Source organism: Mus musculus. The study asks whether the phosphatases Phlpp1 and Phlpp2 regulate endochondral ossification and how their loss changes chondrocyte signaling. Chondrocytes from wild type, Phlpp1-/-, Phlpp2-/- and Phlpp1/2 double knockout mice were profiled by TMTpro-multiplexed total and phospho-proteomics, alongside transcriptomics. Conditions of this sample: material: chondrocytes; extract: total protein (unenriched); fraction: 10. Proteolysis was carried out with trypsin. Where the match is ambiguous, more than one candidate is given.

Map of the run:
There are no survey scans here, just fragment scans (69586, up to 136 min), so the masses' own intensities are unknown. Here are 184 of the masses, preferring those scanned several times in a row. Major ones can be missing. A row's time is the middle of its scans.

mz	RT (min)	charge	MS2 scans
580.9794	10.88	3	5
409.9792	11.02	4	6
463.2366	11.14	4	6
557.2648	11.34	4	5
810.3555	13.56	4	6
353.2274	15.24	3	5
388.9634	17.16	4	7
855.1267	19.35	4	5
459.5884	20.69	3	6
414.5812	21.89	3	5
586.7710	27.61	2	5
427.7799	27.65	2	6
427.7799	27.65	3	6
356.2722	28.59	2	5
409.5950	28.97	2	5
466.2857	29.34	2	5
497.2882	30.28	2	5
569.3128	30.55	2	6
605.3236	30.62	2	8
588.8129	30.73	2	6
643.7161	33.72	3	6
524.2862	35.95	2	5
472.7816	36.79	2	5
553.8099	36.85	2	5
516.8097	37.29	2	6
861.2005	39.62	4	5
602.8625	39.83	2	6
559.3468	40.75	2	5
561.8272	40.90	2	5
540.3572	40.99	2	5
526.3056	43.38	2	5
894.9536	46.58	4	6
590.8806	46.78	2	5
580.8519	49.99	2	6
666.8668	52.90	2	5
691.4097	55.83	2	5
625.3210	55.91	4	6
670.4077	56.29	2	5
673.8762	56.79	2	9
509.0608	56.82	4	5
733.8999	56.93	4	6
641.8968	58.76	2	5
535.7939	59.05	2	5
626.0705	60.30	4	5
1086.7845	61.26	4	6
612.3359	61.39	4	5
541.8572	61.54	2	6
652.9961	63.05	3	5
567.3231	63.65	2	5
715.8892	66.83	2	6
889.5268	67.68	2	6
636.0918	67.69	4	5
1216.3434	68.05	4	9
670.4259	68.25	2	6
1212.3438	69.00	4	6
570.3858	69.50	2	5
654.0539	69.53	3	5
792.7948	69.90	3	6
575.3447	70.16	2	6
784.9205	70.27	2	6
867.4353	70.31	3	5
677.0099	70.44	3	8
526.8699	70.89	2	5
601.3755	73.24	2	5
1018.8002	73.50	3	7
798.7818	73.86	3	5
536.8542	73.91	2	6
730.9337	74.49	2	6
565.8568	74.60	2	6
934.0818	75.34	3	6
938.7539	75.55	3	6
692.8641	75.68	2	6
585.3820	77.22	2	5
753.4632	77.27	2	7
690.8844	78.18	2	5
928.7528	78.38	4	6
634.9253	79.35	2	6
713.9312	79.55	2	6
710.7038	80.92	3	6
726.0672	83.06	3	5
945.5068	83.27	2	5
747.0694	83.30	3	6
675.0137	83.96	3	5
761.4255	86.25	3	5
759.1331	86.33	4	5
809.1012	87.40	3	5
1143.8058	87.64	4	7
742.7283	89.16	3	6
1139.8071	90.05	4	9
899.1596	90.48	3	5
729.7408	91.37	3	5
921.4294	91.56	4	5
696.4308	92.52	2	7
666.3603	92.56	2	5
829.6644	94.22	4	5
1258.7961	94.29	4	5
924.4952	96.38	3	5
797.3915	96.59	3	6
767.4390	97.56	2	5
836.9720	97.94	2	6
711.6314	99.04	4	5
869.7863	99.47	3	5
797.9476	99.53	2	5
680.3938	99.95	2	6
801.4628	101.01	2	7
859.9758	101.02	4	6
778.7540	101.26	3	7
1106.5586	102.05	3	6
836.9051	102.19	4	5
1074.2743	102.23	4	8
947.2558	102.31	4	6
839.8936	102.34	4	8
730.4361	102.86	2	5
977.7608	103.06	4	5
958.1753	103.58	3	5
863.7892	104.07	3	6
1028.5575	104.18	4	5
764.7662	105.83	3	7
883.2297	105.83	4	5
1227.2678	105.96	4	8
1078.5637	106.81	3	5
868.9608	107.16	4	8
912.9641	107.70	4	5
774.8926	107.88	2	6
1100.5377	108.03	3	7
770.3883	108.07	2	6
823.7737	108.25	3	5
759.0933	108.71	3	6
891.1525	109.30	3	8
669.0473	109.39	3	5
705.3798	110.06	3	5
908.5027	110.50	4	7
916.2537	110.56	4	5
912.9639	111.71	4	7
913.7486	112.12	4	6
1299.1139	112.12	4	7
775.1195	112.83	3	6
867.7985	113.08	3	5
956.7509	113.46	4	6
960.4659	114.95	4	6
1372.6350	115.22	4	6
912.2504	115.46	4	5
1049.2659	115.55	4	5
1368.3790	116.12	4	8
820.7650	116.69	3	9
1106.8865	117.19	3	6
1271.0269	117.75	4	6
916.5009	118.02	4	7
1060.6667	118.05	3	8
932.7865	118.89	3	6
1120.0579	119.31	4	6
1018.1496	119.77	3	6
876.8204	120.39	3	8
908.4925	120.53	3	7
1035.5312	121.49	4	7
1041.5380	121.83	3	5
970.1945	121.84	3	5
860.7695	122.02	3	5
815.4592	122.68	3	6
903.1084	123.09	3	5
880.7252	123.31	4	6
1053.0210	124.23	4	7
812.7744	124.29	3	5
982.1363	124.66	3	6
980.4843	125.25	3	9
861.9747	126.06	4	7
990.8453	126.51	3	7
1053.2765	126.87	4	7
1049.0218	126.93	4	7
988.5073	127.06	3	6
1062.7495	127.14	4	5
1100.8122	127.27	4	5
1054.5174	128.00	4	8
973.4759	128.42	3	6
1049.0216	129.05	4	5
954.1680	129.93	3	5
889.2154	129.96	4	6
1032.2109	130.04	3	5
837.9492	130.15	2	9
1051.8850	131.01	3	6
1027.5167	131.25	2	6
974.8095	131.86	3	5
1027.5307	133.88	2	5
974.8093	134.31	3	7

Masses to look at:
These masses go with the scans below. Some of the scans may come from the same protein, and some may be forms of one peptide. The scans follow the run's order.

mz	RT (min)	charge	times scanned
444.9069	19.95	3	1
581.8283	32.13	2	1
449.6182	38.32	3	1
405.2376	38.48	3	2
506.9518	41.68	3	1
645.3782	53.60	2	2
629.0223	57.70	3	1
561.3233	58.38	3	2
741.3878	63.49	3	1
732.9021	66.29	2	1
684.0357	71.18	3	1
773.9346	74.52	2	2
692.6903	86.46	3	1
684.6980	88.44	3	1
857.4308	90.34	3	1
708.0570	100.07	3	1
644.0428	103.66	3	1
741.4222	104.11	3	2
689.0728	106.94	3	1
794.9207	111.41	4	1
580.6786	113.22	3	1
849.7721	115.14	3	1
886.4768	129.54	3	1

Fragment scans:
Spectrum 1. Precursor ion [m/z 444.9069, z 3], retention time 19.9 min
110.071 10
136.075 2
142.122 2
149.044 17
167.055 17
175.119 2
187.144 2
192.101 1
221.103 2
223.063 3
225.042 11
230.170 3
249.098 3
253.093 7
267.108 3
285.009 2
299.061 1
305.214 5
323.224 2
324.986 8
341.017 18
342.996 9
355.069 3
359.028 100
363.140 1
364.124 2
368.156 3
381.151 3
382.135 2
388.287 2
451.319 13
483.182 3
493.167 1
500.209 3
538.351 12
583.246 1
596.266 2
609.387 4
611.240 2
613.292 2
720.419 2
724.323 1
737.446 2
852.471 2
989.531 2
Sequences that fit:
* LTEHDQASK(+304.21), confident
Annotation: 451.319 -> y1 | 538.351 -> y2 | 609.387 -> y3 | 737.446 -> y4 | 852.471 -> y5 | 989.531 -> y6 | 596.266 -> b5 | 724.323 -> b6 | 720.419 -> y4-NH3 | 187.144 -> a2 | 110.071 -> immonium H | 305.214 -> whole tag

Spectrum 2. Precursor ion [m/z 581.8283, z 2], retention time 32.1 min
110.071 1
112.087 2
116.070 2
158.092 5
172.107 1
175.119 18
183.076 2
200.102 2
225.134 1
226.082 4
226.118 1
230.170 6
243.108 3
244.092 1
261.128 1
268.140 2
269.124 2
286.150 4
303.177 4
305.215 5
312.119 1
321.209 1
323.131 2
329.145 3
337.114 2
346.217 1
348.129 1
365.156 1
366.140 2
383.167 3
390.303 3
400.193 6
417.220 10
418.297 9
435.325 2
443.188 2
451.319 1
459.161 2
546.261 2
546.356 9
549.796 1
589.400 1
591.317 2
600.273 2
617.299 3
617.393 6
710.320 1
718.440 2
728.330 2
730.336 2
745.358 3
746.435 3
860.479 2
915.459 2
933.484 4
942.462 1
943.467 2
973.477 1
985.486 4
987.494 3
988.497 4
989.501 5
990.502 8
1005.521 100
Sequences that fit:
* (+304.21)-LQAENQR, confident
Annotation: 175.119 -> y1 | 303.177 -> y2 | 417.220 -> y3 | 546.261 -> y4 | 617.299 -> y5 | 745.358 -> y6 | 418.297 -> b1 | 546.356 -> b2 | 617.393 -> b3 | 746.435 -> b4 | 860.479 -> b5 | 158.092 -> y1-NH3 | 286.150 -> y2-NH3 | 400.193 -> y3-NH3 | 600.273 -> y5-NH3 | 728.330 -> y6-NH3 | 390.303 -> a1 | 589.400 -> a3 | 718.440 -> a4 | 329.145 -> internal QAE | 443.188 -> internal QAEN | 112.087 -> immonium R-NH3 | 305.215 -> whole tag

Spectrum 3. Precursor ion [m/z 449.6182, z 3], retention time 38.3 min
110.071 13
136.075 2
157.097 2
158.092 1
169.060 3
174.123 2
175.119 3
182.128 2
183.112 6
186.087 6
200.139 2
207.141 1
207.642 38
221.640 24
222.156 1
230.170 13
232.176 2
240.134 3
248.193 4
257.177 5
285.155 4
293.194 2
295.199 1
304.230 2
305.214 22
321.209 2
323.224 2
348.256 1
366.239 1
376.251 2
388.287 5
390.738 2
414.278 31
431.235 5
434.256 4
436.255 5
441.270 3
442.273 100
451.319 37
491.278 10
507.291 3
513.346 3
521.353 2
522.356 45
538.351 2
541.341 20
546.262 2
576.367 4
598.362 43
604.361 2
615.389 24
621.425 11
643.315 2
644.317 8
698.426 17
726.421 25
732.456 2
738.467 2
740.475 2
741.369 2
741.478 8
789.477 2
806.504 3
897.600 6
Sequences that fit:
* (+304.21)-HVGQVAK(+304.21), confident
Annotation: 451.319 -> y1 | 522.356 -> y2 | 621.425 -> y3 | 806.504 -> y5 | 442.273 -> b1 | 221.640 -> b1++ | 541.341 -> b2 | 598.362 -> b3 | 726.421 -> b4 | 732.456 -> y4-NH3 | 789.477 -> y5-NH3 | 414.278 -> a1 | 513.346 -> a2 | 698.426 -> a4 | 157.097 -> internal VG | 158.092 -> internal GQ-CO | 186.087 -> internal GQ | 285.155 -> internal VGQ | 110.071 -> immonium H | 305.214 -> whole tag

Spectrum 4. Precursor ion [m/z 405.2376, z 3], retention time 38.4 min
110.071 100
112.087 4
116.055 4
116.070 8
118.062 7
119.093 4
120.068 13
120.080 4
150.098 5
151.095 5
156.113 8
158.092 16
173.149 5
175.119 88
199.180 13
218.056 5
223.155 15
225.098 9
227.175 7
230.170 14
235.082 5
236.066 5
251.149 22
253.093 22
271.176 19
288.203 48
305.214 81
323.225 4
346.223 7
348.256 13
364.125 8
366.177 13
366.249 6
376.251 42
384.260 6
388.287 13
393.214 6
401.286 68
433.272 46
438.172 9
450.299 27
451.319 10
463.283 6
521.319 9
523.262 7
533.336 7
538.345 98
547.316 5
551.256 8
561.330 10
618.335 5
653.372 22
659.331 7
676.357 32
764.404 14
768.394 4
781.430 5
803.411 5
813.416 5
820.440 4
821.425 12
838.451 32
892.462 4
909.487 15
Sequences that fit:
* (+304.21)-AGQDHLLR, confident
Annotation: 175.119 -> y1 | 288.203 -> y2 | 401.286 -> y3 | 538.345 -> y4 | 653.372 -> y5 | 781.430 -> y6 | 838.451 -> y7 | 376.251 -> b1 | 433.272 -> b2 | 561.330 -> b3 | 676.357 -> b4 | 813.416 -> b5 | 158.092 -> y1-NH3 | 271.176 -> y2-NH3 | 384.260 -> y3-NH3 | 521.319 -> y4-NH3 | 764.404 -> y6-NH3 | 820.440 -> y7-H2O | 821.425 -> y7-NH3 | 659.331 -> b4-NH3 | 348.256 -> a1 | 533.336 -> a3 | 199.180 -> internal LL-CO | 223.155 -> internal HL-CO | 225.098 -> internal DH-CO | 227.175 -> internal LL | 251.149 -> internal HL | 253.093 -> internal DH | 366.177 -> internal DHL | 438.172 -> internal GQDH | 110.071 -> immonium H | 112.087 -> immonium R-NH3 | 305.214 -> whole tag

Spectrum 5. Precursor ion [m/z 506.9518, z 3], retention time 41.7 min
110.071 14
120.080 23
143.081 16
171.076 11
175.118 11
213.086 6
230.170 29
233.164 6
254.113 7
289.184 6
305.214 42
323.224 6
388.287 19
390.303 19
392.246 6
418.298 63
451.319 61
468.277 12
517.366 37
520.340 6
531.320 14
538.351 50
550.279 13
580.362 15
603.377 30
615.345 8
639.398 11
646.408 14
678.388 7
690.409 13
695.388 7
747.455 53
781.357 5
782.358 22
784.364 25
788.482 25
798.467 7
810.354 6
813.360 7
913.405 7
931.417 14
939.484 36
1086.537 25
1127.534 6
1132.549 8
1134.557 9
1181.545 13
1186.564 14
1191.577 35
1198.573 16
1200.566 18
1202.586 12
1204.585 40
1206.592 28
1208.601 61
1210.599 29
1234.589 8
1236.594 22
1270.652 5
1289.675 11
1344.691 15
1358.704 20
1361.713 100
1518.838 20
Sequences that fit:
* (+304.21)-SRFEDEK(+304.21), fairly confident
Annotation: 451.319 -> y1 | 580.362 -> y2 | 695.388 -> y3 | 392.246 -> b1 | 939.484 -> b5 | 531.320 -> b2-NH3 | 678.388 -> b3-NH3 | 1518.838 -> precursor | 120.080 -> immonium F | 305.214 -> whole tag

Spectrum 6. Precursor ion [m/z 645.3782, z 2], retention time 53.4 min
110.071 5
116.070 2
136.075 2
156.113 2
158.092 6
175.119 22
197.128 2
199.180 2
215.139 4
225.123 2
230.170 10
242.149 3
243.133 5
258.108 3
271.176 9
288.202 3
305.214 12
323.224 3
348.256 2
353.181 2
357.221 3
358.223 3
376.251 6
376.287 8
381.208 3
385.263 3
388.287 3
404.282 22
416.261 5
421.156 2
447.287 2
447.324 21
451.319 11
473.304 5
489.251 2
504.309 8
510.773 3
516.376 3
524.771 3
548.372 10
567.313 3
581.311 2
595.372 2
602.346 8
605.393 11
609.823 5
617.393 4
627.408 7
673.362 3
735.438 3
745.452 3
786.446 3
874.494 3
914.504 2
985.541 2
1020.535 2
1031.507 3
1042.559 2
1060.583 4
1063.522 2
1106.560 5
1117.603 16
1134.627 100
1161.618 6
Sequences that fit:
* (+304.21)-AQLQEQLR, confident
Annotation: 175.119 -> y1 | 288.202 -> y2 | 416.261 -> y3 | 673.362 -> y5 | 786.446 -> y6 | 914.504 -> y7 | 376.251 -> b1 | 504.309 -> b2 | 617.393 -> b3 | 745.452 -> b4 | 874.494 -> b5 | 158.092 -> y1-NH3 | 271.176 -> y2-NH3 | 348.256 -> a1 | 305.214 -> whole tag

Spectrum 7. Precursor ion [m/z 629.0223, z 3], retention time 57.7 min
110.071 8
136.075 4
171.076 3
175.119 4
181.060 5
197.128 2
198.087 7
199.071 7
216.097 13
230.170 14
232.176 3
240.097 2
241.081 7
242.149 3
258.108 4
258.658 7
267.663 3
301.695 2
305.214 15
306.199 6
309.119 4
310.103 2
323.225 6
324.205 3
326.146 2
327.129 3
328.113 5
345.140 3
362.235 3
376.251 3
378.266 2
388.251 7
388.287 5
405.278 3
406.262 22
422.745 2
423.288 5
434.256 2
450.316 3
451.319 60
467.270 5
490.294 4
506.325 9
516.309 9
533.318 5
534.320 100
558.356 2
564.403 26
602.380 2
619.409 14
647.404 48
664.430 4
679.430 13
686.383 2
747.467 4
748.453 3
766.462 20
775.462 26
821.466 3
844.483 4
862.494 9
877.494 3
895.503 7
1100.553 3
Sequences that fit:
* (+304.21)-TQIQSQESDLK(+304.21), confident
Annotation: 451.319 -> y1 | 564.403 -> y2 | 679.430 -> y3 | 766.462 -> y4 | 895.503 -> y5 | 406.262 -> b1 | 534.320 -> b2 | 647.404 -> b3 | 775.462 -> b4 | 862.494 -> b5 | 748.453 -> y4-H2O | 877.494 -> y5-H2O | 516.309 -> b2-H2O | 844.483 -> b5-H2O | 378.266 -> a1 | 506.325 -> a2 | 619.409 -> a3 | 747.467 -> a4 | 198.087 -> internal QS-H2O | 216.097 -> internal QS | 240.097 -> internal QE-H2O | 242.149 -> internal QI | 258.108 -> internal QE | 327.129 -> internal SQE-H2O | 345.140 -> internal SQE | 305.214 -> whole tag

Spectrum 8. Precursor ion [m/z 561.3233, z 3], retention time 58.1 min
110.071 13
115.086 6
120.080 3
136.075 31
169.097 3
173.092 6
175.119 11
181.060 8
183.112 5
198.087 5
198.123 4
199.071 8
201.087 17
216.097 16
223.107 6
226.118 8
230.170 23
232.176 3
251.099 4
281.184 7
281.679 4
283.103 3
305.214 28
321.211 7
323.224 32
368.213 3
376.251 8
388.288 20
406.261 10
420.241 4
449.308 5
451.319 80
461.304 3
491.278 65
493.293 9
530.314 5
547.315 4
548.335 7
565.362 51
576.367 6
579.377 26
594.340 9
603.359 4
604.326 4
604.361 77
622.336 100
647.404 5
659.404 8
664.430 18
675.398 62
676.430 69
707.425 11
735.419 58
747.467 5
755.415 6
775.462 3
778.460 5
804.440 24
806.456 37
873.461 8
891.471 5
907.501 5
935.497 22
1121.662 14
Sequences that fit:
* (+304.21)-TSELAEAPQK(+304.21), confident
Annotation: 451.319 -> y1 | 579.377 -> y2 | 676.430 -> y3 | 747.467 -> y4 | 406.261 -> b1 | 493.293 -> b2 | 622.336 -> b3 | 735.419 -> b4 | 806.456 -> b5 | 935.497 -> b6 | 281.679 -> y2-NH3++ | 659.404 -> y3-NH3 | 604.326 -> b3-H2O | 594.340 -> a3 | 707.425 -> a4 | 778.460 -> a5 | 907.501 -> a6 | 305.214 -> whole tag

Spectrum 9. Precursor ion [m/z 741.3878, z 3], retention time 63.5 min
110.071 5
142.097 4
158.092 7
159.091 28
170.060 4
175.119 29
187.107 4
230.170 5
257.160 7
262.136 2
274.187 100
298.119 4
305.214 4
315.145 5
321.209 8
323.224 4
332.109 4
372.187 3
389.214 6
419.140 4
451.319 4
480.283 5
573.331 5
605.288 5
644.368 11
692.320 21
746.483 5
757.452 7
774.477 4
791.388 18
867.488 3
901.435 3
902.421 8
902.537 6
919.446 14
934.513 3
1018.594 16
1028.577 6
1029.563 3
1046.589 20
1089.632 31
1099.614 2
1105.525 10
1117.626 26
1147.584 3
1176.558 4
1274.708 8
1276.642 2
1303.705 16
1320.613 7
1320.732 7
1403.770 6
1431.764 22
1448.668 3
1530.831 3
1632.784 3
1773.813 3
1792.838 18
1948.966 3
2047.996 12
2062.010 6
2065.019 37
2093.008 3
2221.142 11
Sequences that fit:
* (+304.21)-REALQGSAWQVSSEDVR, confident
Annotation: 175.119 -> y1 | 274.187 -> y2 | 389.214 -> y3 | 605.288 -> y5 | 692.320 -> y6 | 791.388 -> y7 | 919.446 -> y8 | 1105.525 -> y9 | 1176.558 -> y10 | 1320.613 -> y12 | 1448.668 -> y13 | 1632.784 -> y15 | 774.477 -> b4 | 902.537 -> b5 | 480.283 -> b6++ | 1046.589 -> b7 | 1117.626 -> b8 | 1303.705 -> b9 | 1431.764 -> b10 | 1530.831 -> b11 | 1948.966 -> b15 | 158.092 -> y1-NH3 | 257.160 -> y2-NH3 | 372.187 -> y3-NH3 | 901.435 -> y8-H2O | 902.421 -> y8-NH3 | 573.331 -> b2-NH3 | 644.368 -> b3-NH3 | 757.452 -> b4-NH3 | 1028.577 -> b7-H2O | 1029.563 -> b7-NH3 | 1099.614 -> b8-H2O | 746.483 -> a4 | 1018.594 -> a7 | 1089.632 -> a8 | 1403.770 -> a10 | 187.107 -> internal VS | 315.145 -> internal WQ | 332.109 -> internal SED | 419.140 -> internal SSED | 159.091 -> immonium W | 305.214 -> whole tag

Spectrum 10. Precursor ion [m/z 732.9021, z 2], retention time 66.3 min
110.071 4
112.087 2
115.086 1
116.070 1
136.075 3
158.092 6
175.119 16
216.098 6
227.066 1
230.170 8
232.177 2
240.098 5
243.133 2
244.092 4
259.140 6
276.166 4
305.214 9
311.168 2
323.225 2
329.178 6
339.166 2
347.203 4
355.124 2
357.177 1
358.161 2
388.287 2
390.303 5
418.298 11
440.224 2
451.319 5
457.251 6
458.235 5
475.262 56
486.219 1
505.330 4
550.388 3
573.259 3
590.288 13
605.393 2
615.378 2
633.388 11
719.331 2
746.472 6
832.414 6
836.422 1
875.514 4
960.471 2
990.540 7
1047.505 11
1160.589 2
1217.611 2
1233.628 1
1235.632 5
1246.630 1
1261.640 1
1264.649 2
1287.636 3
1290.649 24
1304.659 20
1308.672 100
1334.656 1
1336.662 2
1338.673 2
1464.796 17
Sequences that fit:
* (+304.21)-LSQLEDQATR, confident
Annotation: 175.119 -> y1 | 276.166 -> y2 | 347.203 -> y3 | 475.262 -> y4 | 590.288 -> y5 | 719.331 -> y6 | 832.414 -> y7 | 960.471 -> y8 | 1047.505 -> y9 | 418.298 -> b1 | 505.330 -> b2 | 633.388 -> b3 | 746.472 -> b4 | 875.514 -> b5 | 990.540 -> b6 | 158.092 -> y1-NH3 | 259.140 -> y2-NH3 | 457.251 -> y4-H2O | 458.235 -> y4-NH3 | 573.259 -> y5-NH3 | 615.378 -> b3-H2O | 390.303 -> a1 | 605.393 -> a3 | 1464.796 -> precursor | 216.098 -> internal SQ | 243.133 -> internal LE | 244.092 -> internal DQ | 358.161 -> internal LED | 486.219 -> internal QLED | 112.087 -> immonium R-NH3 | 305.214 -> whole tag

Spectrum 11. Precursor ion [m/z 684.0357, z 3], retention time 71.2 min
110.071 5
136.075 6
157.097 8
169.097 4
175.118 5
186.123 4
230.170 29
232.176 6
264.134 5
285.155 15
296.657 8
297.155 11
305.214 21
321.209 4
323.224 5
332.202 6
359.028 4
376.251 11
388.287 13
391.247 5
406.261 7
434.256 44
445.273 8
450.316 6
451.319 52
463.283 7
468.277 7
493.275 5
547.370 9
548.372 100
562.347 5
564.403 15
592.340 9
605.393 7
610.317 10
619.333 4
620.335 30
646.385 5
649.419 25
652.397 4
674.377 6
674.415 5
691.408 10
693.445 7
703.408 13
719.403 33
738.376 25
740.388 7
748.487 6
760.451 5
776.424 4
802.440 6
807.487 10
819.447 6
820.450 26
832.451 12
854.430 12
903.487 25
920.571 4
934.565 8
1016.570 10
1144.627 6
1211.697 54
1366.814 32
Sequences that fit:
* (+304.21)-ASM(+15.99)QPAQIAEGVGITTR, confident
Annotation: 175.118 -> y1 | 646.385 -> y6 | 703.408 -> y7 | 832.451 -> y8 | 903.487 -> y9 | 1016.570 -> y10 | 1144.627 -> y11 | 376.251 -> b1 | 463.283 -> b2 | 610.317 -> b3 | 738.376 -> b4 | 445.273 -> b2-H2O | 674.377 -> b4-CH4SO | 305.214 -> whole tag

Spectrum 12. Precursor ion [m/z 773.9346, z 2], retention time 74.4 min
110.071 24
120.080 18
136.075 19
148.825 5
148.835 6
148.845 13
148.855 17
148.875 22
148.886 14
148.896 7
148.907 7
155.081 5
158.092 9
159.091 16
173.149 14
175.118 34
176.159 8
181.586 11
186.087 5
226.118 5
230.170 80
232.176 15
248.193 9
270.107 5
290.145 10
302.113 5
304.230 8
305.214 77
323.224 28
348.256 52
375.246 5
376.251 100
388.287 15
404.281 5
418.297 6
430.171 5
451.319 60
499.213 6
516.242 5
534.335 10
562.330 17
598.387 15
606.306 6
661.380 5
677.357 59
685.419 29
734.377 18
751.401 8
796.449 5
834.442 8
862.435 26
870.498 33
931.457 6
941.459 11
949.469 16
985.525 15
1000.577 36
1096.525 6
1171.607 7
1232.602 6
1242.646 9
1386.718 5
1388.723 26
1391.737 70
Sequences that fit:
* (+304.21)-AWDGQSFK(+304.21), fairly confident
Annotation: 451.319 -> y1 | 598.387 -> y2 | 685.419 -> y3 | 870.498 -> y5 | 985.525 -> y6 | 1171.607 -> y7 | 376.251 -> b1 | 562.330 -> b2 | 677.357 -> b3 | 734.377 -> b4 | 862.435 -> b5 | 949.469 -> b6 | 796.449 -> y4-NH3 | 931.457 -> b6-H2O | 348.256 -> a1 | 534.335 -> a2 | 834.442 -> a5 | 158.092 -> internal GQ-CO | 186.087 -> internal GQ | 302.113 -> internal WD | 120.080 -> immonium F | 159.091 -> immonium W | 305.214 -> whole tag

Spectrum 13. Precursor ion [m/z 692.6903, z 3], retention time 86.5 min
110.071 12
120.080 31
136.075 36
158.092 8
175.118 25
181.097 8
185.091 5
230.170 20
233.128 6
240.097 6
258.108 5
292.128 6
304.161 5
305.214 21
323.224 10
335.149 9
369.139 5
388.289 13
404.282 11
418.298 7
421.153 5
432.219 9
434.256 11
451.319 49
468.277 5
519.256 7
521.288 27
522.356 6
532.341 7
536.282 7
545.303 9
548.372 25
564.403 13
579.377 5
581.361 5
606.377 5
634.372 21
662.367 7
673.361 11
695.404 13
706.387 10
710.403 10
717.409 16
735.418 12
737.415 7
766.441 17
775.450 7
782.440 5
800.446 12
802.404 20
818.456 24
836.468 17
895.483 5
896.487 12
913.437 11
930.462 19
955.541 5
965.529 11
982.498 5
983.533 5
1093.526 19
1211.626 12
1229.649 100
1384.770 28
Sequences that fit:
* (+304.21)-ESLTTFYQEQIQER, confident
Annotation: 175.118 -> y1 | 304.161 -> y2 | 432.219 -> y3 | 545.303 -> y4 | 673.361 -> y5 | 802.404 -> y6 | 930.462 -> y7 | 1093.526 -> y8 | 434.256 -> b1 | 521.288 -> b2 | 634.372 -> b3 | 735.418 -> b4 | 836.468 -> b5 | 983.533 -> b6 | 158.092 -> y1-NH3 | 913.437 -> y7-NH3 | 717.409 -> b4-H2O | 818.456 -> b5-H2O | 965.529 -> b6-H2O | 606.377 -> a3 | 955.541 -> a6 | 120.080 -> immonium F | 136.075 -> immonium Y | 305.214 -> whole tag
Apparently also in the isolation window: (+304.21)-VFEGIPTYR, charge 2, m/z 693.39; its peaks: 536.282 -> y4 | 706.387 -> y6 | 737.415 -> b4 | 982.498 -> y8

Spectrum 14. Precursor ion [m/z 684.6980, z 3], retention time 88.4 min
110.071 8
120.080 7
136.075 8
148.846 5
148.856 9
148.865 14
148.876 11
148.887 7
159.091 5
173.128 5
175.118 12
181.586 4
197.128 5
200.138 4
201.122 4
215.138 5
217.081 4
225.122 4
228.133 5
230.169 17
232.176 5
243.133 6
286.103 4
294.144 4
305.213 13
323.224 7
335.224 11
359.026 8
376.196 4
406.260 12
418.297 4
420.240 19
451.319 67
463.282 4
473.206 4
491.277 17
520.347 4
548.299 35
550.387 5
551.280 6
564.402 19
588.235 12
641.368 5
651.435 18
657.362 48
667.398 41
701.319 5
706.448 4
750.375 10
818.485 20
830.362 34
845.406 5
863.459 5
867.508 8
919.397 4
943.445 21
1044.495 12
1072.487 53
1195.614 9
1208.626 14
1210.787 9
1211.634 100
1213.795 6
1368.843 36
Sequences that fit:
* SNRDDLELELSESLK(+304.21), confident
Annotation: 451.319 -> y1 | 564.402 -> y2 | 651.435 -> y3 | 867.508 -> y5 | 473.206 -> b4 | 588.235 -> b5 | 701.319 -> b6 | 830.362 -> b7 | 943.445 -> b8 | 1072.487 -> b9 | 1044.495 -> a9 | 305.213 -> whole tag

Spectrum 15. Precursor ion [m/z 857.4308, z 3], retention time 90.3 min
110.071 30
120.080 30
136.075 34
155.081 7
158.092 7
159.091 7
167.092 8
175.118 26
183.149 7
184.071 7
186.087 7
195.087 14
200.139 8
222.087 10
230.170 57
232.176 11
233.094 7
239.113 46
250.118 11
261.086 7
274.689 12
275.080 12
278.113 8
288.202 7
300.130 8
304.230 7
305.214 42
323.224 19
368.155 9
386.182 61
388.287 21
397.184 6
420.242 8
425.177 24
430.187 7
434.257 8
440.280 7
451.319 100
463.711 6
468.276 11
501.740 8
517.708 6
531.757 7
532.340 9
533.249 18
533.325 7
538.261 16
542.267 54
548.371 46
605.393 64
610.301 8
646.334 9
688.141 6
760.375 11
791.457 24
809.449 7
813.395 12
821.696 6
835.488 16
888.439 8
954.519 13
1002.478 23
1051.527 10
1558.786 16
Sequences that fit:
* THFFLNAGNLC(+57.02)NLNYGEGPK(+304.21), confident
Annotation: 451.319 -> y1 | 548.371 -> y2 | 274.689 -> y2++ | 605.393 -> y3 | 791.457 -> y5 | 954.519 -> y6 | 239.113 -> b2 | 386.182 -> b3 | 533.249 -> b4 | 646.334 -> b5 | 760.375 -> b6 | 888.439 -> b8 | 1002.478 -> b9 | 501.740 -> b9++ | 1051.527 -> y7-NH3 | 813.395 -> b7-H2O | 155.081 -> internal GP | 158.092 -> internal NA-CO | 186.087 -> internal NA | 250.118 -> internal NY-CO | 275.080 -> internal C(+57.02)N | 278.113 -> internal NY | 110.071 -> immonium H | 120.080 -> immonium F | 136.075 -> immonium Y | 305.214 -> whole tag

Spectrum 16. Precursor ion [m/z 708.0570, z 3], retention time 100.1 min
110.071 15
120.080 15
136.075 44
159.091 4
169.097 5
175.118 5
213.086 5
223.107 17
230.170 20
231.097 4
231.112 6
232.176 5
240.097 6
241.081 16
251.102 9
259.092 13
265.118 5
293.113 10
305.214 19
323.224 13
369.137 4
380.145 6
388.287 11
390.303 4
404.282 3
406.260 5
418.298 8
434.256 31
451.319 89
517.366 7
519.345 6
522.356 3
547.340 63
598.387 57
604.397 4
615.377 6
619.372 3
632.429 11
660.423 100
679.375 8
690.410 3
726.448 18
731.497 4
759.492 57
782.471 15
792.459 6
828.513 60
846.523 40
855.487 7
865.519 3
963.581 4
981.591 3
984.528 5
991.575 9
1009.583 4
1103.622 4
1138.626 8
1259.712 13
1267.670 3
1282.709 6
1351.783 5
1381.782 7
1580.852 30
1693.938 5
Sequences that fit:
* (+304.21)-ELLVSYEEEQFK(+304.21), confident
Annotation: 451.319 -> y1 | 598.387 -> y2 | 726.448 -> y3 | 855.487 -> y4 | 984.528 -> y5 | 434.256 -> b1 | 547.340 -> b2 | 660.423 -> b3 | 759.492 -> b4 | 846.523 -> b5 | 1009.583 -> b6 | 1138.626 -> b7 | 1267.670 -> b8 | 828.513 -> b5-H2O | 991.575 -> b6-H2O | 406.260 -> a1 | 519.345 -> a2 | 632.429 -> a3 | 731.497 -> a4 | 981.591 -> a6 | 223.107 -> internal SY-CO | 231.097 -> internal EE-CO | 241.081 -> internal EE-H2O | 251.102 -> internal SY | 259.092 -> internal EE | 265.118 -> internal YE-CO | 293.113 -> internal YE | 380.145 -> internal SYE | 120.080 -> immonium F | 136.075 -> immonium Y | 305.214 -> whole tag

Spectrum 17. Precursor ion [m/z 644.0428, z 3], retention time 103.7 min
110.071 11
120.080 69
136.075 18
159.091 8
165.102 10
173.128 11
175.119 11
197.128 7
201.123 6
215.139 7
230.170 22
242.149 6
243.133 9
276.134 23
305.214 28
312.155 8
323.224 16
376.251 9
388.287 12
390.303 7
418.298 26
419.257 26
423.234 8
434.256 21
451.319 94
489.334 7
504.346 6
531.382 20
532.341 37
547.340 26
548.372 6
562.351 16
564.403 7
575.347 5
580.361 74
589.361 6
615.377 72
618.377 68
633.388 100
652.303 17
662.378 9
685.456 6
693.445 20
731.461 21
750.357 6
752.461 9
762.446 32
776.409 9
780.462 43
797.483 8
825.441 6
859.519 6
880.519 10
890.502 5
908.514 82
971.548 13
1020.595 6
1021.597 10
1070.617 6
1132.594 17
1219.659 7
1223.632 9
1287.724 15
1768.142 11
Sequences that fit:
* (+304.21)-NLTFQLESLEK(+304.21), confident
Annotation: 451.319 -> y1 | 580.361 -> y2 | 693.445 -> y3 | 419.257 -> b1 | 532.341 -> b2 | 633.388 -> b3 | 780.462 -> b4 | 908.514 -> b5 | 1021.597 -> b6 | 562.351 -> y2-H2O | 615.377 -> b3-H2O | 762.446 -> b4-H2O | 890.502 -> b5-H2O | 1219.659 -> b8-H2O | 504.346 -> a2 | 752.461 -> a4 | 880.519 -> a5 | 173.128 -> internal SL-CO | 197.128 -> internal LT-H2O | 201.123 -> internal SL | 215.139 -> internal LT | 242.149 -> internal QL | 243.133 -> internal LE | 276.134 -> internal FQ | 120.080 -> immonium F | 305.214 -> whole tag

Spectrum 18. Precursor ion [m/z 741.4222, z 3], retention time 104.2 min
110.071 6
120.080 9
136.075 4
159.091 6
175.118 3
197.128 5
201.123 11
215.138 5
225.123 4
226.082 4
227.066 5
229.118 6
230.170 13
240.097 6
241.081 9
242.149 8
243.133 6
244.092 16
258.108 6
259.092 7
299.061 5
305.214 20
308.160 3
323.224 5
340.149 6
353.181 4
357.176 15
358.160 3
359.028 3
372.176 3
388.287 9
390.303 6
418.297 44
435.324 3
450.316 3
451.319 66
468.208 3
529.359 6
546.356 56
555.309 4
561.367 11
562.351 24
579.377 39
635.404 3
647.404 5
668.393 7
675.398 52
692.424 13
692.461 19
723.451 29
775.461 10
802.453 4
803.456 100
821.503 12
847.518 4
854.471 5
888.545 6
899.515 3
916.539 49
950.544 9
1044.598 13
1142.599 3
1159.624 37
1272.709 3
Sequences that fit:
* (+304.21)-LQEQLQDLEELQK(+304.21), confident
Annotation: 451.319 -> y1 | 579.377 -> y2 | 692.461 -> y3 | 821.503 -> y4 | 950.544 -> y5 | 418.297 -> b1 | 546.356 -> b2 | 675.398 -> b3 | 803.456 -> b4 | 916.539 -> b5 | 1044.598 -> b6 | 1159.624 -> b7 | 1272.709 -> b8 | 561.367 -> y2-H2O | 562.351 -> y2-NH3 | 899.515 -> b5-NH3 | 1142.599 -> b7-NH3 | 390.303 -> a1 | 647.404 -> a3 | 775.461 -> a4 | 888.545 -> a5 | 201.123 -> internal DL-CO | 215.138 -> internal LE-CO | 225.123 -> internal LE-H2O | 229.118 -> internal DL | 240.097 -> internal QE-H2O | 241.081 -> internal EE-H2O | 242.149 -> internal QL | 243.133 -> internal LE | 244.092 -> internal QD | 258.108 -> internal QE | 259.092 -> internal EE | 340.149 -> internal DLE-H2O | 357.176 -> internal LQD | 358.160 -> internal DLE | 372.176 -> internal LEE | 305.214 -> whole tag

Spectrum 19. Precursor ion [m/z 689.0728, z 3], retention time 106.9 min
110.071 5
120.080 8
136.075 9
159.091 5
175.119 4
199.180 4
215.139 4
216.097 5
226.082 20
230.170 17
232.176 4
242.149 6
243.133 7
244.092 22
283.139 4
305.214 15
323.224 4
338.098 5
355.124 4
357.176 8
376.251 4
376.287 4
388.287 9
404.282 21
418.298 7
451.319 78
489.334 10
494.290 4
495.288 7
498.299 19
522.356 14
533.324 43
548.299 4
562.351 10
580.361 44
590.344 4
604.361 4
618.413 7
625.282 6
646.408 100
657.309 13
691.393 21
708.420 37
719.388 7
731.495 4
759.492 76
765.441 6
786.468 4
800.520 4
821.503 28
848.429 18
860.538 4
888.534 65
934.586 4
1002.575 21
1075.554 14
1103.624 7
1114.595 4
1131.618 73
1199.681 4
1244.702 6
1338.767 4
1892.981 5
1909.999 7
Sequences that fit:
* (+304.21)-VEILENEIIQEK(+304.21), confident
Annotation: 451.319 -> y1 | 580.361 -> y2 | 708.420 -> y3 | 821.503 -> y4 | 934.586 -> y5 | 404.282 -> b1 | 533.324 -> b2 | 646.408 -> b3 | 759.492 -> b4 | 888.534 -> b5 | 1002.575 -> b6 | 1131.618 -> b7 | 1244.702 -> b8 | 562.351 -> y2-H2O | 691.393 -> y3-NH3 | 1114.595 -> b7-NH3 | 376.287 -> a1 | 618.413 -> a3 | 731.495 -> a4 | 860.538 -> a5 | 1103.624 -> a7 | 215.139 -> internal EI-CO | 216.097 -> internal EN-CO | 226.082 -> internal EN-H2O | 242.149 -> internal IQ | 243.133 -> internal EI | 244.092 -> internal EN | 357.176 -> internal LEN | 305.214 -> whole tag
Apparently also in the isolation window: (+304.21)-EGLDEVAGIINEAK(+304.21), charge 3, m/z 689.39; its peaks: 522.356 -> y2 | 604.361 -> b3 | 719.388 -> b4 | 765.441 -> y4 | 848.429 -> b5 | 1075.554 -> b8

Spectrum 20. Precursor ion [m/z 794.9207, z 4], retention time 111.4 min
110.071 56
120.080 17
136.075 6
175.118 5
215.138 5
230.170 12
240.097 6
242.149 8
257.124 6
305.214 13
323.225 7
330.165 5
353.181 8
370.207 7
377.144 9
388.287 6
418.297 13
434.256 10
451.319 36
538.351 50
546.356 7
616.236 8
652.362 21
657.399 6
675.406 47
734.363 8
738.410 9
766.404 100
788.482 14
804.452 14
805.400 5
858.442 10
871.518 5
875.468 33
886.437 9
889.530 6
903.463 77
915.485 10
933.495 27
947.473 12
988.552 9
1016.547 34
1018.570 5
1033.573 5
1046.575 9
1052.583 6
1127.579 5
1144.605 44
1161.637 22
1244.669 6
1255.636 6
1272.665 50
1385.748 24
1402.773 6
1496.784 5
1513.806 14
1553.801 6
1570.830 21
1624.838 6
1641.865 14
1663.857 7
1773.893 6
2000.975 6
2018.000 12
Sequences that fit:
* (+304.21)-EFANHLQQLQGAFNDLIEEHSK(+304.21), confident
Annotation: 451.319 -> y1 | 538.351 -> y2 | 675.406 -> y3 | 804.452 -> y4 | 933.495 -> y5 | 1046.575 -> y6 | 1663.857 -> y12 | 434.256 -> b1 | 652.362 -> b3 | 766.404 -> b4 | 903.463 -> b5 | 1016.547 -> b6 | 1144.605 -> b7 | 1272.665 -> b8 | 1385.748 -> b9 | 1513.806 -> b10 | 1570.830 -> b11 | 1641.865 -> b12 | 2018.000 -> b15 | 657.399 -> y3-H2O | 915.485 -> y5-H2O | 1773.893 -> y13-H2O | 886.437 -> b5-NH3 | 1127.579 -> b7-NH3 | 1255.636 -> b8-NH3 | 1496.784 -> b10-NH3 | 1553.801 -> b11-NH3 | 1624.838 -> b12-NH3 | 2000.975 -> b15-NH3 | 738.410 -> a4 | 875.468 -> a5 | 988.552 -> a6 | 1244.669 -> a8 | 242.149 -> internal LQ | 257.124 -> internal QQ | 370.207 -> internal LQQ | 377.144 -> internal FND | 110.071 -> immonium H | 120.080 -> immonium F | 305.214 -> whole tag

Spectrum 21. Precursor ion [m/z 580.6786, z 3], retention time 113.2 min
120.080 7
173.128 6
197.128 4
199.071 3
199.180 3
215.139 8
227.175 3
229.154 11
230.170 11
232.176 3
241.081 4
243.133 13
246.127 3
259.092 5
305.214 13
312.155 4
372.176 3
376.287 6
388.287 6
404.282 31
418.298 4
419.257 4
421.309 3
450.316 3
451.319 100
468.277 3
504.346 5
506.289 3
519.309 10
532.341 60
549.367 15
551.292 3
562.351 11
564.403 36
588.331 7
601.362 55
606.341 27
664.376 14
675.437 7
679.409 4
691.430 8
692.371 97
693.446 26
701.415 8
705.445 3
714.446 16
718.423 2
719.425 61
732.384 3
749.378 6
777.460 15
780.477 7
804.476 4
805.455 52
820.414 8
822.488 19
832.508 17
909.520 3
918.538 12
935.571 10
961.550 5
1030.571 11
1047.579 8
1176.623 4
Sequences that fit:
* (+304.21)-VQC(+57.02)ILEELK(+304.21), confident
Annotation: 451.319 -> y1 | 564.403 -> y2 | 693.446 -> y3 | 822.488 -> y4 | 935.571 -> y5 | 404.282 -> b1 | 532.341 -> b2 | 692.371 -> b3 | 805.455 -> b4 | 918.538 -> b5 | 1047.579 -> b6 | 1176.623 -> b7 | 675.437 -> y3-H2O | 804.476 -> y4-H2O | 376.287 -> a1 | 504.346 -> a2 | 664.376 -> a3 | 777.460 -> a4 | 199.180 -> internal IL-CO | 215.139 -> internal LE-CO | 227.175 -> internal IL | 241.081 -> internal EE-H2O | 243.133 -> internal LE | 259.092 -> internal EE | 372.176 -> internal LEE | 305.214 -> whole tag

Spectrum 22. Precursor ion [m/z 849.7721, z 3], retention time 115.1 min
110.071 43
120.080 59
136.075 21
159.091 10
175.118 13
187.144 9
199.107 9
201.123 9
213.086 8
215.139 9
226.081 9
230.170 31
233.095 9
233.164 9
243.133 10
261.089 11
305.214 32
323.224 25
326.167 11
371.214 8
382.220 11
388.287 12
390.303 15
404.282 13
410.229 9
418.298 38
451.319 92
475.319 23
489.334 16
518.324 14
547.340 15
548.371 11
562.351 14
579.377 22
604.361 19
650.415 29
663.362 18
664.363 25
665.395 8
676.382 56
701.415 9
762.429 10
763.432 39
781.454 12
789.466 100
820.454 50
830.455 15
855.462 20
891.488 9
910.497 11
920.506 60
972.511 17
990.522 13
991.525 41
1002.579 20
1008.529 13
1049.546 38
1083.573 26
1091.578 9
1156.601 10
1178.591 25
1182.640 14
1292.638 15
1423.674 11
Sequences that fit:
* (+304.21)-IEELMEENMTLEMAQK(+304.21), confident
Annotation: 451.319 -> y1 | 579.377 -> y2 | 650.415 -> y3 | 781.454 -> y4 | 910.497 -> y5 | 418.298 -> b1 | 547.340 -> b2 | 676.382 -> b3 | 789.466 -> b4 | 920.506 -> b5 | 1049.546 -> b6 | 1178.591 -> b7 | 1292.638 -> b8 | 1423.674 -> b9 | 562.351 -> y2-NH3 | 390.303 -> a1 | 305.214 -> whole tag

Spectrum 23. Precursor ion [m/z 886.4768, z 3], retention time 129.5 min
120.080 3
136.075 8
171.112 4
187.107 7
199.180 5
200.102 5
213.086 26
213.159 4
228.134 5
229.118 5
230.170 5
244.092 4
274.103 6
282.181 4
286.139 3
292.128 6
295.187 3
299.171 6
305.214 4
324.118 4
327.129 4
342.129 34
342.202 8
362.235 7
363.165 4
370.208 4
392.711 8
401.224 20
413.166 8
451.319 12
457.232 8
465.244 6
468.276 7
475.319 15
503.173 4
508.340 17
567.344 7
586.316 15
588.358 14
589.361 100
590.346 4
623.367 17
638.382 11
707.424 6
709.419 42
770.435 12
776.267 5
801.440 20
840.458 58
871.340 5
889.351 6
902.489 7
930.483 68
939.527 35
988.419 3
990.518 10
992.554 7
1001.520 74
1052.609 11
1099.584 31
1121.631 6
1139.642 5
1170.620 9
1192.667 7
Sequences that fit:
* (+304.21)-YVAAMVLSAAGDTLGYFN(+0.98)GK(+304.21), confident
Annotation: 451.319 -> y1 | 508.340 -> y2 | 623.367 -> y3 | 770.435 -> y4 | 990.518 -> y6 | 468.276 -> b1 | 567.344 -> b2 | 638.382 -> b3 | 709.419 -> b4 | 840.458 -> b5 | 939.527 -> b6 | 1052.609 -> b7 | 1139.642 -> b8 | 1001.520 -> y17-H2O++ | 1121.631 -> b8-H2O | 1192.667 -> b9-H2O | 200.102 -> internal AAG | 244.092 -> internal AGD | 274.103 -> internal GDT | 120.080 -> immonium F | 136.075 -> immonium Y | 305.214 -> whole tag

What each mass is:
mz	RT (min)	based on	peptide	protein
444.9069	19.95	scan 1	LTEHDQASK(+304.21)	Numa1
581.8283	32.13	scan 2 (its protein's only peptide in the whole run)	(+304.21)-LQAENQR	Cog6 (rests on one peptide)
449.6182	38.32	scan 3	(+304.21)-HVGQVAK(+304.21)	Nudcd1
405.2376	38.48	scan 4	(+304.21)-AGQDHLLR	Uap1l1
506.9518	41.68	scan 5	(+304.21)-SRFEDEK(+304.21)	Numa1
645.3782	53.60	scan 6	(+304.21)-AQLQEQLR	Numa1
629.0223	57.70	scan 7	(+304.21)-TQIQSQESDLK(+304.21)	Eps15l1
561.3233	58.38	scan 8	(+304.21)-TSELAEAPQK(+304.21)	Ccdc88a
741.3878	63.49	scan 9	(+304.21)-REALQGSAWQVSSEDVR	Las1l
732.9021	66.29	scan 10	(+304.21)-LSQLEDQATR	Numa1
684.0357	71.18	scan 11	(+304.21)-ASM(+15.99)QPAQIAEGVGITTR	Numa1
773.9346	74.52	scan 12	(+304.21)-AWDGQSFK(+304.21)	Las1l
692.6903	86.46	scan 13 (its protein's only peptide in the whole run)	(+304.21)-ESLTTFYQEQIQER	Kif20a (rests on one peptide)
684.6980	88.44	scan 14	SNRDDLELELSESLK(+304.21)	Numa1
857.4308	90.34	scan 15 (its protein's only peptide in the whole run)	THFFLNAGNLC(+57.02)NLNYGEGPK(+304.21)	Samm50 (rests on one peptide)
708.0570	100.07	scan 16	(+304.21)-ELLVSYEEEQFK(+304.21)	Las1l
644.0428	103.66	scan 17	(+304.21)-NLTFQLESLEK(+304.21)	Ccdc88a
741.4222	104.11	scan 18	(+304.21)-LQEQLQDLEELQK(+304.21)	Numa1
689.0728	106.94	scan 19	(+304.21)-VEILENEIIQEK(+304.21)	Ccdc88a
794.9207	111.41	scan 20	(+304.21)-EFANHLQQLQGAFNDLIEEHSK(+304.21)	Numa1
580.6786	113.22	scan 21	(+304.21)-VQC(+57.02)ILEELK(+304.21)	Las1l
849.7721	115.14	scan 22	(+304.21)-IEELMEENMTLEMAQK(+304.21)	Ccdc88a
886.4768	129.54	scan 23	(+304.21)-YVAAMVLSAAGDTLGYFN(+0.98)GK(+304.21)	Adprh

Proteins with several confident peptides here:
- Scans 1, 5, 6, 10, 11, 14, 18 and 20: 8 peptides of Nuclear mitotic apparatus protein 1 (Numa1, E9Q7G0). These scans cover residues 226-240, 327-348, 385-394, 453-459, 692-699, 1540-1548, 1613-1625 and 1950-1966 of its 2094 residues.
- Scans 8, 17, 19 and 22: 4 peptides of Girdin (Ccdc88a, Q5SNZ0). These scans cover residues 405-420, 439-448, 507-518 and 684-694 of its 1873 residues.
- Scans 9, 12, 16 and 21: 4 peptides of Ribosomal biogenesis protein LAS1L (Las1l, A2BE28). These scans cover residues 7-14, 255-266, 288-296 and 671-687 of its 776 residues.